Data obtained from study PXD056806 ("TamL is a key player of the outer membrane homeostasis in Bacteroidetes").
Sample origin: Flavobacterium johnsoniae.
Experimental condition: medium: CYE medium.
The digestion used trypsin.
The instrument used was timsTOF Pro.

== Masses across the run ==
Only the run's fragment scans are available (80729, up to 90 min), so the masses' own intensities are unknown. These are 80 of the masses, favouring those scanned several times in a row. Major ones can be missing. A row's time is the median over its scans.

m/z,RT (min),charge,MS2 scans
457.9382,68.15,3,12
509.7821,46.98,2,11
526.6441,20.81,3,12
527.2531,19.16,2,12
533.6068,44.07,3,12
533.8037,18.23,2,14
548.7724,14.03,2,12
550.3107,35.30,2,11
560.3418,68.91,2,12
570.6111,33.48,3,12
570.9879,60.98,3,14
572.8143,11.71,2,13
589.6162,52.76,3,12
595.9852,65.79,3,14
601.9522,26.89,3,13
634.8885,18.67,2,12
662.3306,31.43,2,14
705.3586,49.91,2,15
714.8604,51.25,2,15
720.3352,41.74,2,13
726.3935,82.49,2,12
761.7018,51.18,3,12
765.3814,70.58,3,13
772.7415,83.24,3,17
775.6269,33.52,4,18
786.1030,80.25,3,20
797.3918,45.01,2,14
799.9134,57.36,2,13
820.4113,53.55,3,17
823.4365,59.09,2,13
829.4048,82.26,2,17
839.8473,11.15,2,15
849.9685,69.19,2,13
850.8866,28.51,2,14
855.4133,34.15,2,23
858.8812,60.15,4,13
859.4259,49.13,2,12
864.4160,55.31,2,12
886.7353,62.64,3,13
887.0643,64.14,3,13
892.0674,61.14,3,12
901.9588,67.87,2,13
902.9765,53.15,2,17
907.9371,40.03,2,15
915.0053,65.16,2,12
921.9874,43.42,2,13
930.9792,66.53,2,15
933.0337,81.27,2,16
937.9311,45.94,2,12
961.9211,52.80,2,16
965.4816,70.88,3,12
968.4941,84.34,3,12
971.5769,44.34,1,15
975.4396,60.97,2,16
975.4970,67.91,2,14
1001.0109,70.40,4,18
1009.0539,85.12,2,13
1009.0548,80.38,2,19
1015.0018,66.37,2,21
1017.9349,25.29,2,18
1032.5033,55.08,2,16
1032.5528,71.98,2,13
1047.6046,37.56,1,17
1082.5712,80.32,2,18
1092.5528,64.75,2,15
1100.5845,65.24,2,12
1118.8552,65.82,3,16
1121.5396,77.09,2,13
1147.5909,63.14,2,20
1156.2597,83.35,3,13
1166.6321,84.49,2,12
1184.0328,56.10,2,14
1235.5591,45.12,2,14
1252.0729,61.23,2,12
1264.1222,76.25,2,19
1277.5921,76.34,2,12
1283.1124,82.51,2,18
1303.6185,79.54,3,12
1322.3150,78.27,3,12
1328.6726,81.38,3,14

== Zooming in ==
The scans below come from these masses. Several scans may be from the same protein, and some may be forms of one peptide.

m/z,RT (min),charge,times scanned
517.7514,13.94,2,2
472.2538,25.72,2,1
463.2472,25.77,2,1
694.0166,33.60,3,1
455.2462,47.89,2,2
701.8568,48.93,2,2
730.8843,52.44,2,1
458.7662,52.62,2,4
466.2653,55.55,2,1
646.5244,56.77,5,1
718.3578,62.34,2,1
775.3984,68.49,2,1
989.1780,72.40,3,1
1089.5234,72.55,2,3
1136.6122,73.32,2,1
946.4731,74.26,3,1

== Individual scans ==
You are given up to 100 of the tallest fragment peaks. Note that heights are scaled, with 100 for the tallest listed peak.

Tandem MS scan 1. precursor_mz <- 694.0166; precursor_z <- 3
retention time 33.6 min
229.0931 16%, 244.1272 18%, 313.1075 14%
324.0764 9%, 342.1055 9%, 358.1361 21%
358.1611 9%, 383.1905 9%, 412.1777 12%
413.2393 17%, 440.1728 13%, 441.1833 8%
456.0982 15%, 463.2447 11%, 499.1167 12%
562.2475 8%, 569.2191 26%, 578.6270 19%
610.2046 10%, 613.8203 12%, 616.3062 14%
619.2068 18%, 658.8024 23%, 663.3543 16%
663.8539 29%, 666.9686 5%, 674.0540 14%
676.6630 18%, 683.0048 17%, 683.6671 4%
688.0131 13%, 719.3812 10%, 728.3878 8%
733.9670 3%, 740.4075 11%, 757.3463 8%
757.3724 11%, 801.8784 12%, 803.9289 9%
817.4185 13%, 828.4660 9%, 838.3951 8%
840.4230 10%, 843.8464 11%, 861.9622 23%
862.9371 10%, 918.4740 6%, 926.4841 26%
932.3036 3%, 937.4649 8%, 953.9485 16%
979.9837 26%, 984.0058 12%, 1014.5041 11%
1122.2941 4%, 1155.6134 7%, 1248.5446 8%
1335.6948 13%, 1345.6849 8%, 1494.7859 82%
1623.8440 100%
Interpretation: NNEVEGIVTQNGDKIHANK
How sure: 0.90
Peak annotations: 229.09 -> b2, 244.13 -> y2-NH3, 358.14 -> b3, 358.16 -> int. EVE, 440.17 -> b4-NH3, 569.22 -> b5-NH3, 688.01 -> parent-H2O(3+), 838.40 -> b8-NH3, 861.96 -> y16(2+), 926.48 -> y17(2+), 1494.79 -> y14, 1623.84 -> y15

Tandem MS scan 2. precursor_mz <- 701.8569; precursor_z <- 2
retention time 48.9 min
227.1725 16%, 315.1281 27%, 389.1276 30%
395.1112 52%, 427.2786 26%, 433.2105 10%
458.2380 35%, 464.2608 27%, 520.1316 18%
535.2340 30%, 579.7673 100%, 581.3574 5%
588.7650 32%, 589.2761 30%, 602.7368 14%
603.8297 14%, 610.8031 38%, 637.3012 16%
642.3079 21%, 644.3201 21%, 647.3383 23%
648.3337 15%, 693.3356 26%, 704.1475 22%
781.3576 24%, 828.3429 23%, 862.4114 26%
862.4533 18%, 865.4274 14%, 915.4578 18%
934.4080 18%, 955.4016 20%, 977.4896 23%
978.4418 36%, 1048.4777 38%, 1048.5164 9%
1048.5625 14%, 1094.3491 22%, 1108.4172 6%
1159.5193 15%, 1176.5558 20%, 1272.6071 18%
Interpretation: TVNLSEAVYNHR
How sure: 0.90
Peak annotations: 589.28 -> y4, 644.32 -> b6, 693.34 -> parent-NH3(2+), 977.49 -> b9

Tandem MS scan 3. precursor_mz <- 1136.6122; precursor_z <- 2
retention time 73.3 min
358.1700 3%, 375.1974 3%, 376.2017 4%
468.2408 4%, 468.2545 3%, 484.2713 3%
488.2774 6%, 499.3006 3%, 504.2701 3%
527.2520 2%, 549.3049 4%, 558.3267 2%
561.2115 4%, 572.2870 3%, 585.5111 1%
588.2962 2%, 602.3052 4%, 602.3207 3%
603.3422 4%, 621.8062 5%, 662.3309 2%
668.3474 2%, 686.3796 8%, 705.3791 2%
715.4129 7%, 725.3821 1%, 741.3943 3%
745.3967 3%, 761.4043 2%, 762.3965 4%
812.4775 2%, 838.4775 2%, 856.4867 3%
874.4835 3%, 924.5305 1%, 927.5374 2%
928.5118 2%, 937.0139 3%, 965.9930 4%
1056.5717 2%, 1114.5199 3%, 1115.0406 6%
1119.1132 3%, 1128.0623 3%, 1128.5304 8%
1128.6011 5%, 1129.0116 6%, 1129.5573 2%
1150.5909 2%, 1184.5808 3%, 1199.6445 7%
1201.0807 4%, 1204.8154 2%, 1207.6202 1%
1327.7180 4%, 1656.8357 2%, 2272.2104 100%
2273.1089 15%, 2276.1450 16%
Interpretation: TLTSTVTGIAQQENLLNINNK
How sure: 0.99
Peak annotations: 358.17 -> y3-NH3, 375.20 -> y3, 488.28 -> y4, 504.27 -> b5, 602.32 -> y5, 603.34 -> b6, 686.38 -> b7-H2O, 715.41 -> y6, 761.40 -> b8, 856.49 -> b9-H2O, 874.48 -> b9, 1056.57 -> b11-NH3, 1199.64 -> y10, 1327.72 -> y11, 2272.21 -> parent

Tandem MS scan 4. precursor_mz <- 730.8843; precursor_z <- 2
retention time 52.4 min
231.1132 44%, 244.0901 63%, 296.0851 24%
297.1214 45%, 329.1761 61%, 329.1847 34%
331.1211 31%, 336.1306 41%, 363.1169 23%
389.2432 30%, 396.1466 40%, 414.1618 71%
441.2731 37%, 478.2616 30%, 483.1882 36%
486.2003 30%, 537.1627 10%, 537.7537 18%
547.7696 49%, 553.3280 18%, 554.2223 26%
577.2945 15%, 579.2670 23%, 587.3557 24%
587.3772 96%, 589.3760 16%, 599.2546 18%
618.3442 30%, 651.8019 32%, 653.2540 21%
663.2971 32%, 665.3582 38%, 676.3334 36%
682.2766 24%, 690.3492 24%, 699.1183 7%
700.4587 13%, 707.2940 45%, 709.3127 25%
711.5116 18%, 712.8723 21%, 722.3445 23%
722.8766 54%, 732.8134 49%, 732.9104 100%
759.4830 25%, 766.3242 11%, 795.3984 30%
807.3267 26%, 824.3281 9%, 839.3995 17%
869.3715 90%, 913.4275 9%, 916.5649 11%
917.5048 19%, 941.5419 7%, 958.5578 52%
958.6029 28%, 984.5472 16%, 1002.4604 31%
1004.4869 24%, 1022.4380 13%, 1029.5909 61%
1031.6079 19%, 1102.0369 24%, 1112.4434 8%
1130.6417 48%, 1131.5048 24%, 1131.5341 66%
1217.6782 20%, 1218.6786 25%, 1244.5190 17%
Interpretation: DQSTANSGIVVELK
How sure: 0.99
Peak annotations: 244.09 -> b2, 331.12 -> b3, 389.24 -> y3, 414.16 -> b4-H2O, 441.27 -> int. IVVE, 587.38 -> y5, 700.46 -> y6, 941.54 -> y9-NH3, 958.56 -> y9, 1029.59 -> y10, 1130.64 -> y11, 1217.68 -> y12, 1218.68 -> y12 13C

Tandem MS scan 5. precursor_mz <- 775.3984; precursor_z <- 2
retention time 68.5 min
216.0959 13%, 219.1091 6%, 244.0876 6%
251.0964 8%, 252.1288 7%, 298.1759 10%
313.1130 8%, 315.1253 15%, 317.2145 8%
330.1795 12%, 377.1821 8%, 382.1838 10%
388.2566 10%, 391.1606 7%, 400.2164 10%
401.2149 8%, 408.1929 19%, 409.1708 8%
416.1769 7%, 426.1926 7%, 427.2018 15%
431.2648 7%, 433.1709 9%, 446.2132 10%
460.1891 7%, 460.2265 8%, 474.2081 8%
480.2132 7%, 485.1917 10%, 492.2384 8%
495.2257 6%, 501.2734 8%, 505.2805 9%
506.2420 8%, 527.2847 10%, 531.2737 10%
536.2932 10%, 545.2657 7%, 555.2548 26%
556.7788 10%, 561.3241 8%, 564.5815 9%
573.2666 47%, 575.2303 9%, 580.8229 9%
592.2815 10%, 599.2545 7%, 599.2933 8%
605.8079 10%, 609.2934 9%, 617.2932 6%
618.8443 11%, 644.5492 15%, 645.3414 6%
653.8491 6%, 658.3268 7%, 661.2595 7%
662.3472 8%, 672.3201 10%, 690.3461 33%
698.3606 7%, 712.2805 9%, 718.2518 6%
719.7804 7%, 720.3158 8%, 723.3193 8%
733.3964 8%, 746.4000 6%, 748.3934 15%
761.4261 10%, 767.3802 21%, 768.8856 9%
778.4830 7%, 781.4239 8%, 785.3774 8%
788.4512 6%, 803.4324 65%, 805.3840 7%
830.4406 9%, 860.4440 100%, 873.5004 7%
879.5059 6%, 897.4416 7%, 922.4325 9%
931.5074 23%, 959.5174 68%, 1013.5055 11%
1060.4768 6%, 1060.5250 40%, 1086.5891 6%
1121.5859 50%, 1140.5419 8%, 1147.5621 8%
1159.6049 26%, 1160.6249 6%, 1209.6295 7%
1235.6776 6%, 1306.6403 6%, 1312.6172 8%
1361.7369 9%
Interpretation: N[Deamidated]GAFSLVGGGDSVAAVK
How sure: 0.98
Peak annotations: 216.10 -> a3, 317.21 -> y3, 388.26 -> y4, 391.16 -> b4, 460.19 -> b5-H2O, 573.27 -> b6-H2O, 645.34 -> y14-NH3(2+), 653.85 -> y14(2+), 662.35 -> a7, 690.35 -> b7, 746.40 -> y8, 803.43 -> y9, 860.44 -> y10, 959.52 -> y11

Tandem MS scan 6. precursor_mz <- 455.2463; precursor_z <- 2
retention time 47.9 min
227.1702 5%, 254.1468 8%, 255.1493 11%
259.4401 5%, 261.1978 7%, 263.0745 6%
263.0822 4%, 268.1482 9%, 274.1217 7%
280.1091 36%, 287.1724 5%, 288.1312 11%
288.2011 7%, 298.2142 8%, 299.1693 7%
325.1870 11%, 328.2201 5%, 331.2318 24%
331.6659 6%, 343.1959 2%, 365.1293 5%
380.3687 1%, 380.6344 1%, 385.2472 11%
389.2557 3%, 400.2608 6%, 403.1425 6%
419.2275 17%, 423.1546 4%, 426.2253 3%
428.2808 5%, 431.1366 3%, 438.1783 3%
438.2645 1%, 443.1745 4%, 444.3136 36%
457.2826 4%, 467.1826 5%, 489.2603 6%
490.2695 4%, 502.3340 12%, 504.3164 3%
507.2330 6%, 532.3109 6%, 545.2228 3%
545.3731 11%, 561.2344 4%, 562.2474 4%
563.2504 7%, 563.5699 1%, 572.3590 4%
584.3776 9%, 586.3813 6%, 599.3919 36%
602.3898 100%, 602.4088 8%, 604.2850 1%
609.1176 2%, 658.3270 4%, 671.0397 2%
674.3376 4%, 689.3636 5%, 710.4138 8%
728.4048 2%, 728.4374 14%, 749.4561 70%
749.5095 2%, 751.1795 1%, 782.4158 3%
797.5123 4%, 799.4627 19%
Interpretation: C[Carbamidomethyl]FGTLLAK
How sure: 0.99
Peak annotations: 280.11 -> a2, 298.21 -> int. LLA, 331.23 -> y3, 365.13 -> b3, 385.25 -> int. GTLL, 419.23 -> int. FGTL, 444.31 -> y4, 545.37 -> y5, 584.38 -> y6-H2O, 602.39 -> y6, 674.34 -> b6-H2O, 749.46 -> y7

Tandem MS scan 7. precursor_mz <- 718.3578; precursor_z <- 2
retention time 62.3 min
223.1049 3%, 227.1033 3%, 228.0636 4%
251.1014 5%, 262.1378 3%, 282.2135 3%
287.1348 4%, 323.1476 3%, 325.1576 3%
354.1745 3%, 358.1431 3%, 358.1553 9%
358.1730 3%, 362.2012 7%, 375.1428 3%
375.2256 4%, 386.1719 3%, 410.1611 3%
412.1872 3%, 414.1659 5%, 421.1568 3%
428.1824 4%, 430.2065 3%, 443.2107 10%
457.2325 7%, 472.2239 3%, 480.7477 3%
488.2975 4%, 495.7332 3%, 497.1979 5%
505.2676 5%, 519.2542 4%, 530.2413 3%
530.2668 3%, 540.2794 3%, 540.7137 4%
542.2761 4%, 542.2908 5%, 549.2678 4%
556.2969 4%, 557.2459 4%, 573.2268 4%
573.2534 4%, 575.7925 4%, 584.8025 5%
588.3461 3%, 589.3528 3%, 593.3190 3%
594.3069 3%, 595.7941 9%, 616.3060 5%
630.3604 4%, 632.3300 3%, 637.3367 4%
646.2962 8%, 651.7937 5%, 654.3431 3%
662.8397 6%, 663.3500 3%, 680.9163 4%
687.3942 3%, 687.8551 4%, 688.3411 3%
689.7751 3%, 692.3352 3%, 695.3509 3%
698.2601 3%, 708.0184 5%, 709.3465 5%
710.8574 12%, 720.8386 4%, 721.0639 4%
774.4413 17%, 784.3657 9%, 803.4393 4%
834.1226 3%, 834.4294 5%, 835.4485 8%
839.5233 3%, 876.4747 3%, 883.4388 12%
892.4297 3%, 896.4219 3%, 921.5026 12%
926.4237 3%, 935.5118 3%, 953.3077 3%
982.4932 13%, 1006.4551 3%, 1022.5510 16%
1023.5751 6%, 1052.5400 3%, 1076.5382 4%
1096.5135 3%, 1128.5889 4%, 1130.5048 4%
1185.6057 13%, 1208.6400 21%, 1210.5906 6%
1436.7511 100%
Interpretation: SYYTFGQTIIDK
How sure: 0.99
Peak annotations: 223.10 -> a2, 251.10 -> b2, 262.14 -> y2, 375.23 -> y3, 386.17 -> a3, 414.17 -> b3, 497.20 -> b4-H2O, 584.80 -> y10-NH3(2+), 589.35 -> y5, 593.32 -> y10(2+), 709.35 -> parent-H2O(2+), 774.44 -> y7, 921.50 -> y8, 1022.55 -> y9, 1185.61 -> y10

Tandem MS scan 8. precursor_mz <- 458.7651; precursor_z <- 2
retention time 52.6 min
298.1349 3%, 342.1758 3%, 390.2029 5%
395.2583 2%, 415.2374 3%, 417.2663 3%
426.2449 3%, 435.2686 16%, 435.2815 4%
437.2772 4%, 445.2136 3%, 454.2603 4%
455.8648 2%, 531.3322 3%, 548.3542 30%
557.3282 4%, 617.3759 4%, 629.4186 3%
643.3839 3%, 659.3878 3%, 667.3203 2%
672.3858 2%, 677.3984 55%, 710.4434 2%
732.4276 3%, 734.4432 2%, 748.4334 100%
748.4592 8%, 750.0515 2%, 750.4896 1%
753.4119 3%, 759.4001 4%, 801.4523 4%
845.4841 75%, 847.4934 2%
Interpretation: APAELFIR
How sure: 0.99
Peak annotations: 390.20 -> int. ELF, 435.27 -> y3, 531.33 -> y4-NH3, 548.35 -> y4, 659.39 -> y5-H2O, 677.40 -> y5, 748.43 -> y6, 845.48 -> y7

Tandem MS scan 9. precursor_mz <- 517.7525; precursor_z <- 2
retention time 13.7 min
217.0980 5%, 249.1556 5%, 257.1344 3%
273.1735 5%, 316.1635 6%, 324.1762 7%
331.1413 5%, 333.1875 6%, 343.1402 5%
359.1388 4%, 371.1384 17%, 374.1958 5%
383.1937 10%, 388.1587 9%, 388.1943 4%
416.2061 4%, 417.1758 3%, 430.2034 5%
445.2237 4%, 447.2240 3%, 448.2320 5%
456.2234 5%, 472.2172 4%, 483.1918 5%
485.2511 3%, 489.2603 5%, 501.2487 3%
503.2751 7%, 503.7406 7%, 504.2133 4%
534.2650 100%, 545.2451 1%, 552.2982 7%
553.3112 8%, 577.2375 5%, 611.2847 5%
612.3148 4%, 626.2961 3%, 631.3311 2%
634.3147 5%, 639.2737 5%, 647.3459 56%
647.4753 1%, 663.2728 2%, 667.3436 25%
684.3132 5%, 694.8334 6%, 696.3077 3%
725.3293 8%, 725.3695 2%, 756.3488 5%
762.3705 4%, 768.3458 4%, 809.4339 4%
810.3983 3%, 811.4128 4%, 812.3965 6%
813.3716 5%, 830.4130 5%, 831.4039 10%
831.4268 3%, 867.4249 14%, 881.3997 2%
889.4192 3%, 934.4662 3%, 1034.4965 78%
Interpretation: GFYDKNYK
How sure: 0.90
Peak annotations: 483.19 -> b4, 611.28 -> b5, 667.34 -> y5, 725.33 -> b6, 812.40 -> y6-H2O, 830.41 -> y6, 1034.50 -> parent

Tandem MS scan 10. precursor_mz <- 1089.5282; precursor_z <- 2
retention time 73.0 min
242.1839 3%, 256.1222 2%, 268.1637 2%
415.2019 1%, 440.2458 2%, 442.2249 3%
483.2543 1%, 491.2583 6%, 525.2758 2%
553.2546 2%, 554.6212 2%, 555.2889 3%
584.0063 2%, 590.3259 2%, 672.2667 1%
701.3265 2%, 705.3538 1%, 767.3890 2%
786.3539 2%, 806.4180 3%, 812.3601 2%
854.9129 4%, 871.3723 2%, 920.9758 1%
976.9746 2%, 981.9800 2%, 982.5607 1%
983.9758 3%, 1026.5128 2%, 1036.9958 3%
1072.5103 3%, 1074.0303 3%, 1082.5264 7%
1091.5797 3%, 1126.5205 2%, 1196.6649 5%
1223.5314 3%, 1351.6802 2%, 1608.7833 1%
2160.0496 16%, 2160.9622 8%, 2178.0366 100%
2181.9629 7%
Interpretation: no reliable match

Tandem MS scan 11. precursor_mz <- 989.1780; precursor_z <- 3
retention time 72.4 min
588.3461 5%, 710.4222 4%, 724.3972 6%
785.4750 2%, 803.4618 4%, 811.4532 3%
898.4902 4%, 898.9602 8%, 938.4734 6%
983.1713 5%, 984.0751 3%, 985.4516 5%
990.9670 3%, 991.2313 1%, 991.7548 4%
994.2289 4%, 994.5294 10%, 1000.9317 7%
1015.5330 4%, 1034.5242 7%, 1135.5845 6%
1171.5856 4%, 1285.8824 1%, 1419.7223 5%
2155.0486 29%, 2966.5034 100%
Interpretation: LGLDGELLSDSASFNTAALTGESKPDTKK
How sure: 0.60
Peak annotations: 588.35 -> y5, 803.46 -> y7, 811.45 -> b8, 898.49 -> b9, 983.17 -> parent-H2O(3+), 1034.52 -> y20(2+), 1171.59 -> b12, 2155.05 -> y21

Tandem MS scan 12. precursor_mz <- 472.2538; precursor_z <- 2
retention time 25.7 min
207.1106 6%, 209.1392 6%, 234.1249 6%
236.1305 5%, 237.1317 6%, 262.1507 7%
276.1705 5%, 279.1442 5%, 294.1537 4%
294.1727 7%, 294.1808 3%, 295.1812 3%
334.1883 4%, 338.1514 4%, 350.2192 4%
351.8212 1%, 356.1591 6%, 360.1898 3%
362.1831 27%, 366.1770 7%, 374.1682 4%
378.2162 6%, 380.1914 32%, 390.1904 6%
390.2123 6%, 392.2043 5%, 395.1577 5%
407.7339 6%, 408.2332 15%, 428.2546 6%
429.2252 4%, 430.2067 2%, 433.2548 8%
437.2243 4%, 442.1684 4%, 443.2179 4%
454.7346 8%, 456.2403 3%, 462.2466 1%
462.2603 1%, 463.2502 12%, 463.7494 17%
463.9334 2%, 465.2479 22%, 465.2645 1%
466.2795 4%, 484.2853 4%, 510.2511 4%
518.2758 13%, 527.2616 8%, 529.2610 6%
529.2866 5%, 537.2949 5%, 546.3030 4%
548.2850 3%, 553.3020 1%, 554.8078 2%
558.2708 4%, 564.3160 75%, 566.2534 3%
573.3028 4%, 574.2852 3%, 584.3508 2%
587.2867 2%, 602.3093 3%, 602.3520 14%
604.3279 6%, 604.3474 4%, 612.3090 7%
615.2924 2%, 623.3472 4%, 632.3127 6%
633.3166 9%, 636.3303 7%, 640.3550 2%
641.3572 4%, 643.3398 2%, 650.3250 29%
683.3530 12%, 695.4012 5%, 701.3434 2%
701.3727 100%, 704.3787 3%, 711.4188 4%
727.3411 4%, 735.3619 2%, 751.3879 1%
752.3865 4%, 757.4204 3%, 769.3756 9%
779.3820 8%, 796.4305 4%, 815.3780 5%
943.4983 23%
Interpretation: ELHVGNFK
How sure: 0.99
Peak annotations: 276.17 -> y2-H2O, 294.15 -> int. HVG, 294.18 -> y2, 350.22 -> int. LHV, 362.18 -> b3-H2O, 380.19 -> b3, 390.19 -> b7-H2O(2+), 390.21 -> y3-H2O, 407.73 -> y7(2+), 463.25 -> parent-H2O(2+), 463.75 -> parent-NH3(2+), 465.25 -> y4, 518.28 -> b5-H2O, 564.32 -> y5, 632.31 -> b6-H2O, 650.33 -> b6, 701.37 -> y6, 779.38 -> b7-H2O, 943.50 -> parent

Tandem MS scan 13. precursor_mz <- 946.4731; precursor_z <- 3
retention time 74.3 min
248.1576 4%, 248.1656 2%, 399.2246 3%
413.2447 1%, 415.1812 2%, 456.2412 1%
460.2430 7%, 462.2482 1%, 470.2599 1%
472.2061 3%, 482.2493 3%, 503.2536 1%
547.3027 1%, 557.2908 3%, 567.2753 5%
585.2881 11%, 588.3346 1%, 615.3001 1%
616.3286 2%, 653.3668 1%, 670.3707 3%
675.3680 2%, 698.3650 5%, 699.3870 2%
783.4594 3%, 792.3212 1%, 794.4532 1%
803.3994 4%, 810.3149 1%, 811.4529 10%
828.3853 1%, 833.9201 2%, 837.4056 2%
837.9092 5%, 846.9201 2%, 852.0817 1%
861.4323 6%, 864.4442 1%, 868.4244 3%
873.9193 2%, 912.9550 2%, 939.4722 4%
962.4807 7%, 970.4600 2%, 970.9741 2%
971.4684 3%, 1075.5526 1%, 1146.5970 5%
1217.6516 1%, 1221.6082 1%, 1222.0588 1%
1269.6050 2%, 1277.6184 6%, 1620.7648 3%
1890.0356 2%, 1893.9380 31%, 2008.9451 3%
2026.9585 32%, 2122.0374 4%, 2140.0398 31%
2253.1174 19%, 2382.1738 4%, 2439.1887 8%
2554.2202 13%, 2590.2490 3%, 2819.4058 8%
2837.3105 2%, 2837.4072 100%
Interpretation: LGLDGELLSDSASFNTAALTGESKPDTK
How sure: 0.99
Peak annotations: 248.16 -> y2, 399.22 -> b4, 415.18 -> int. LDGE, 456.24 -> b5, 460.24 -> y4, 557.29 -> a6, 567.28 -> b6-H2O, 585.29 -> b6, 588.33 -> y5, 675.37 -> y6, 698.37 -> b7, 783.46 -> a8, 811.45 -> b8, 833.92 -> y16(2+), 852.08 -> y25(3+), 861.43 -> y8, 912.96 -> y18(2+), 962.48 -> y9, 970.46 -> y19(2+), 1075.55 -> y10, 1146.60 -> y11, 1217.65 -> y12, 1277.62 -> y25(2+), 1620.76 -> b16, 2008.95 -> y20-H2O, 2026.96 -> y20, 2122.04 -> y21-H2O, 2140.04 -> y21, 2253.12 -> y22, 2382.17 -> y23, 2439.19 -> y24, 2554.22 -> y25, 2590.25 -> b26, 2837.41 -> parent

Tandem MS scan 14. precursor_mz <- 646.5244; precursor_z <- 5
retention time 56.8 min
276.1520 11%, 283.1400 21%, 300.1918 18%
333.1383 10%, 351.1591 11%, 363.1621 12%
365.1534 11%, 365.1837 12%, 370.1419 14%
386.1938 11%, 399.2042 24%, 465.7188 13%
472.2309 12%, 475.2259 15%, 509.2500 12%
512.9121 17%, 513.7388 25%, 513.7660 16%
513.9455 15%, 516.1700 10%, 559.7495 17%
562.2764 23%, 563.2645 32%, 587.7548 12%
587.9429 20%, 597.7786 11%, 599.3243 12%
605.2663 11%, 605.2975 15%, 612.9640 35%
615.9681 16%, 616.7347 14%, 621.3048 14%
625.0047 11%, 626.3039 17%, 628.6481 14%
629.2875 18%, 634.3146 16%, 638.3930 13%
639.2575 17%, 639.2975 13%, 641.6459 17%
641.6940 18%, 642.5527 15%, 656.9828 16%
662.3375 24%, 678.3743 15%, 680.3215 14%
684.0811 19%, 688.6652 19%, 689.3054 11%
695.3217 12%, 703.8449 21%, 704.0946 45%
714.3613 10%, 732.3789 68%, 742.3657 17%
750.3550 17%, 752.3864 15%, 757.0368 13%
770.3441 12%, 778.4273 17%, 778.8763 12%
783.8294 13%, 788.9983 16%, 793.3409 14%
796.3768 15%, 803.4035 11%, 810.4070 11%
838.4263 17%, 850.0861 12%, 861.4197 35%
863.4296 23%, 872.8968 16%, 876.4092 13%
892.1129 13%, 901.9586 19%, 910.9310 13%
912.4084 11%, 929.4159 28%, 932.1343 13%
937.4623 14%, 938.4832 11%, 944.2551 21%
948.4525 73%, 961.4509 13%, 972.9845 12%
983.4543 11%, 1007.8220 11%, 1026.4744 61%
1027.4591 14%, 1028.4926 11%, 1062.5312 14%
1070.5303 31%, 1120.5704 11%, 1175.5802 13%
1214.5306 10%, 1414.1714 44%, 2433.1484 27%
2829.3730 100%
Interpretation: VISTPGQLTDHYNPSDKTVNLSEAVYSHR
How sure: 0.90
Peak annotations: 300.19 -> b3, 399.20 -> y3, 465.72 -> y8-H2O(2+), 562.28 -> y4, 714.36 -> y6-H2O, 732.38 -> y6, 861.42 -> y7, 892.11 -> y23(3+), 901.96 -> y16(2+), 948.45 -> y8, 1175.58 -> y10, 2433.15 -> y21

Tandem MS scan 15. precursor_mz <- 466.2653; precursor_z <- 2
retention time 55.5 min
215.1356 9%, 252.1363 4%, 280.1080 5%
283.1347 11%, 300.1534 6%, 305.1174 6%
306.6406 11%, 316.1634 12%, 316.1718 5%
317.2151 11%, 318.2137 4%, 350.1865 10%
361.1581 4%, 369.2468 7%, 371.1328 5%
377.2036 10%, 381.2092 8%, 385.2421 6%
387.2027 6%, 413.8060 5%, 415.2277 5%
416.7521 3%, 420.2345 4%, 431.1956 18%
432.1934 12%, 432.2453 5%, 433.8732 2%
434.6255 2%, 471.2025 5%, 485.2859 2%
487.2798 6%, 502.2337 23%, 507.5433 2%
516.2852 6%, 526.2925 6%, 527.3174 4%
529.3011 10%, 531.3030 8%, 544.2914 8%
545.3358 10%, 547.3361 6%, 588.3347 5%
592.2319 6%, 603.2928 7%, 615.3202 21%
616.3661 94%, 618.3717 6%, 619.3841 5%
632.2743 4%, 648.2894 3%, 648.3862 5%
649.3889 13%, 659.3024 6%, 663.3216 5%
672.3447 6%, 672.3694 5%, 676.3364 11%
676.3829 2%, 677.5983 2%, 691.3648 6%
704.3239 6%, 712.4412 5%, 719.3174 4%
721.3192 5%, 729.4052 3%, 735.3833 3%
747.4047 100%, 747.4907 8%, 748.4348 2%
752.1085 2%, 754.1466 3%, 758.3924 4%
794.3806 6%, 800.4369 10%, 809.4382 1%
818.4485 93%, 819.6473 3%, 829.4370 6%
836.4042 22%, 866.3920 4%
Interpretation: IAMAIDIGK
How sure: 0.99
Peak annotations: 300.15 -> int. AID, 316.17 -> b3, 317.22 -> y3, 387.20 -> b4, 431.20 -> int. MAID, 432.25 -> y4, 527.32 -> y5-H2O, 545.34 -> y5, 615.32 -> b6, 616.37 -> y6, 729.41 -> y7-H2O, 747.40 -> y7, 800.44 -> y8-H2O, 818.45 -> y8

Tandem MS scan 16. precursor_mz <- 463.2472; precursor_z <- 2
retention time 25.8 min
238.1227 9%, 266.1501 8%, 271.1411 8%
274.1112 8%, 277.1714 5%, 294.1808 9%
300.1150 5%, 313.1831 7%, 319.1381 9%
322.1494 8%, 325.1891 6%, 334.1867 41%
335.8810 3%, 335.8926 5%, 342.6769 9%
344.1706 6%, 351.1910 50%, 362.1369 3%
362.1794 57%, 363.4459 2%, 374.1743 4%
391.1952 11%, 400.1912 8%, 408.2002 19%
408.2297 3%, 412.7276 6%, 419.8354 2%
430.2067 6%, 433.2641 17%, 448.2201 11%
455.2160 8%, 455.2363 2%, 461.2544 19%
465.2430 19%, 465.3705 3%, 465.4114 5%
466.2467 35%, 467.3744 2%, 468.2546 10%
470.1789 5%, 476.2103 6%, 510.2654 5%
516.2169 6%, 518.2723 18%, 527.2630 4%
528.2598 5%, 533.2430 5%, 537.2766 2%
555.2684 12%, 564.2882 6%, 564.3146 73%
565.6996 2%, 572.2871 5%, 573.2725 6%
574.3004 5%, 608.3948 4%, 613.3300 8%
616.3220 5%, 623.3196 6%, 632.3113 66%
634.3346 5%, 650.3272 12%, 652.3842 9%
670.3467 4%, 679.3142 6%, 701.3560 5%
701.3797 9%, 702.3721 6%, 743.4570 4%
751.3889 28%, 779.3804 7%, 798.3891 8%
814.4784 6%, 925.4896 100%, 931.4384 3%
Compared with scan 12, the neutral mass is about 18.01 Da lighter. Shared peaks include scan 12's y2, y4, y5 and y6. Shifted by that mass: scan 12's b3 to 362.18, b6 to 632.31.
Interpretation: [Glu->pyro-Glu]-ELHVGNFK
How sure: 0.70
Peak annotations: 271.14 -> int. VGN, 294.18 -> y2, 319.14 -> int. GNF, 334.19 -> a3, 342.68 -> y6-NH3(2+), 344.17 -> b3-H2O, 351.19 -> y6(2+), 362.18 -> b3, 391.20 -> y3-NH3, 408.20 -> int. HVGN, 408.23 -> y3, 448.22 -> y4-NH3, 461.25 -> b4, 465.24 -> y4, 518.27 -> b5, 564.31 -> y5, 632.31 -> b6, 701.38 -> y6, 751.39 -> a7, 779.38 -> b7, 925.49 -> parent

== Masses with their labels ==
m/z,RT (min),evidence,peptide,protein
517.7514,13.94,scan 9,GFYDKNYK,Outer membrane protein beta-barrel domain-containing protein (A5FGZ4)
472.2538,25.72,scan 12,ELHVGNFK,P-type Zn(2+) transporter (A5FEL0)
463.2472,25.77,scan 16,[Glu->pyro-Glu]-ELHVGNFK (uncertain),"P-type Zn(2+) transporter (A5FEL0), if the peptide is right"
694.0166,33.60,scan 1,NNEVEGIVTQNGDKIHANK,Uncharacterized protein (A0A1M5KYT1)
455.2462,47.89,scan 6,C[Carbamidomethyl]FGTLLAK,pgk
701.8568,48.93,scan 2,TVNLSEAVYNHR,a variant or close relative of Zinc metallopeptidase (A0A1M7EYP1)
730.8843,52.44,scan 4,DQSTANSGIVVELK,Uncharacterized protein (A0A1M5KYT1)
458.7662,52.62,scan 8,APAELFIR,P-type Zn(2+) transporter (A5FEL0)
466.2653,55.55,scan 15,IAMAIDIGK,P-type Zn(2+) transporter (A5FEL0)
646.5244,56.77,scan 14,VISTPGQLTDHYNPSDKTVNLSEAVYSHR,Zinc metallopeptidase (A0A1M7EYP1)
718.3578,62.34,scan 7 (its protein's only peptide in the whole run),SYYTFGQTIIDK,Lipid A biosynthesis acyltransferase (A0A1J7BVC1) (rests on one peptide)
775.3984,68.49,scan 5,N[Deamidated]GAFSLVGGGDSVAAVK,pgk
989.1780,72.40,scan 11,LGLDGELLSDSASFNTAALTGESKPDTKK (uncertain),"P-type Zn(2+) transporter (A5FEL0), if the peptide is right"
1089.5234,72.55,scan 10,not assigned,-
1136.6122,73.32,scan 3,TLTSTVTGIAQQENLLNINNK,"CubicO group peptidase, beta-lactamase class C family (A0A1M5JJ43)"
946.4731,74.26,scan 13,LGLDGELLSDSASFNTAALTGESKPDTK,P-type Zn(2+) transporter (A5FEL0)

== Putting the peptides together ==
- Scans 1 and 4: 2 peptides of Uncharacterized protein (SAMN05444388_103266, A0A1M5KYT1). These scans cover residues 225-243 and 346-359 of its 519 residues.
- Scans 2 and 14: 2 peptides of Zinc metallopeptidase (SAMN05444388_11180, A0A1M7EYP1) or of its close relatives.
- Scans 5 and 6: 2 peptides of Phosphoglycerate kinase (pgk, A0A1M6PP41). These scans cover residues 166-173 and 344-360 of its 395 residues.
- Scans 8, 12, 13 and 15: 4 peptides of P-type Zn(2+) transporter (Fjoh_3344, A5FEL0). These scans cover residues 197-224, 269-276, 442-449 and 598-606 of its 663 residues. Scans 11 and 16 may belong here too.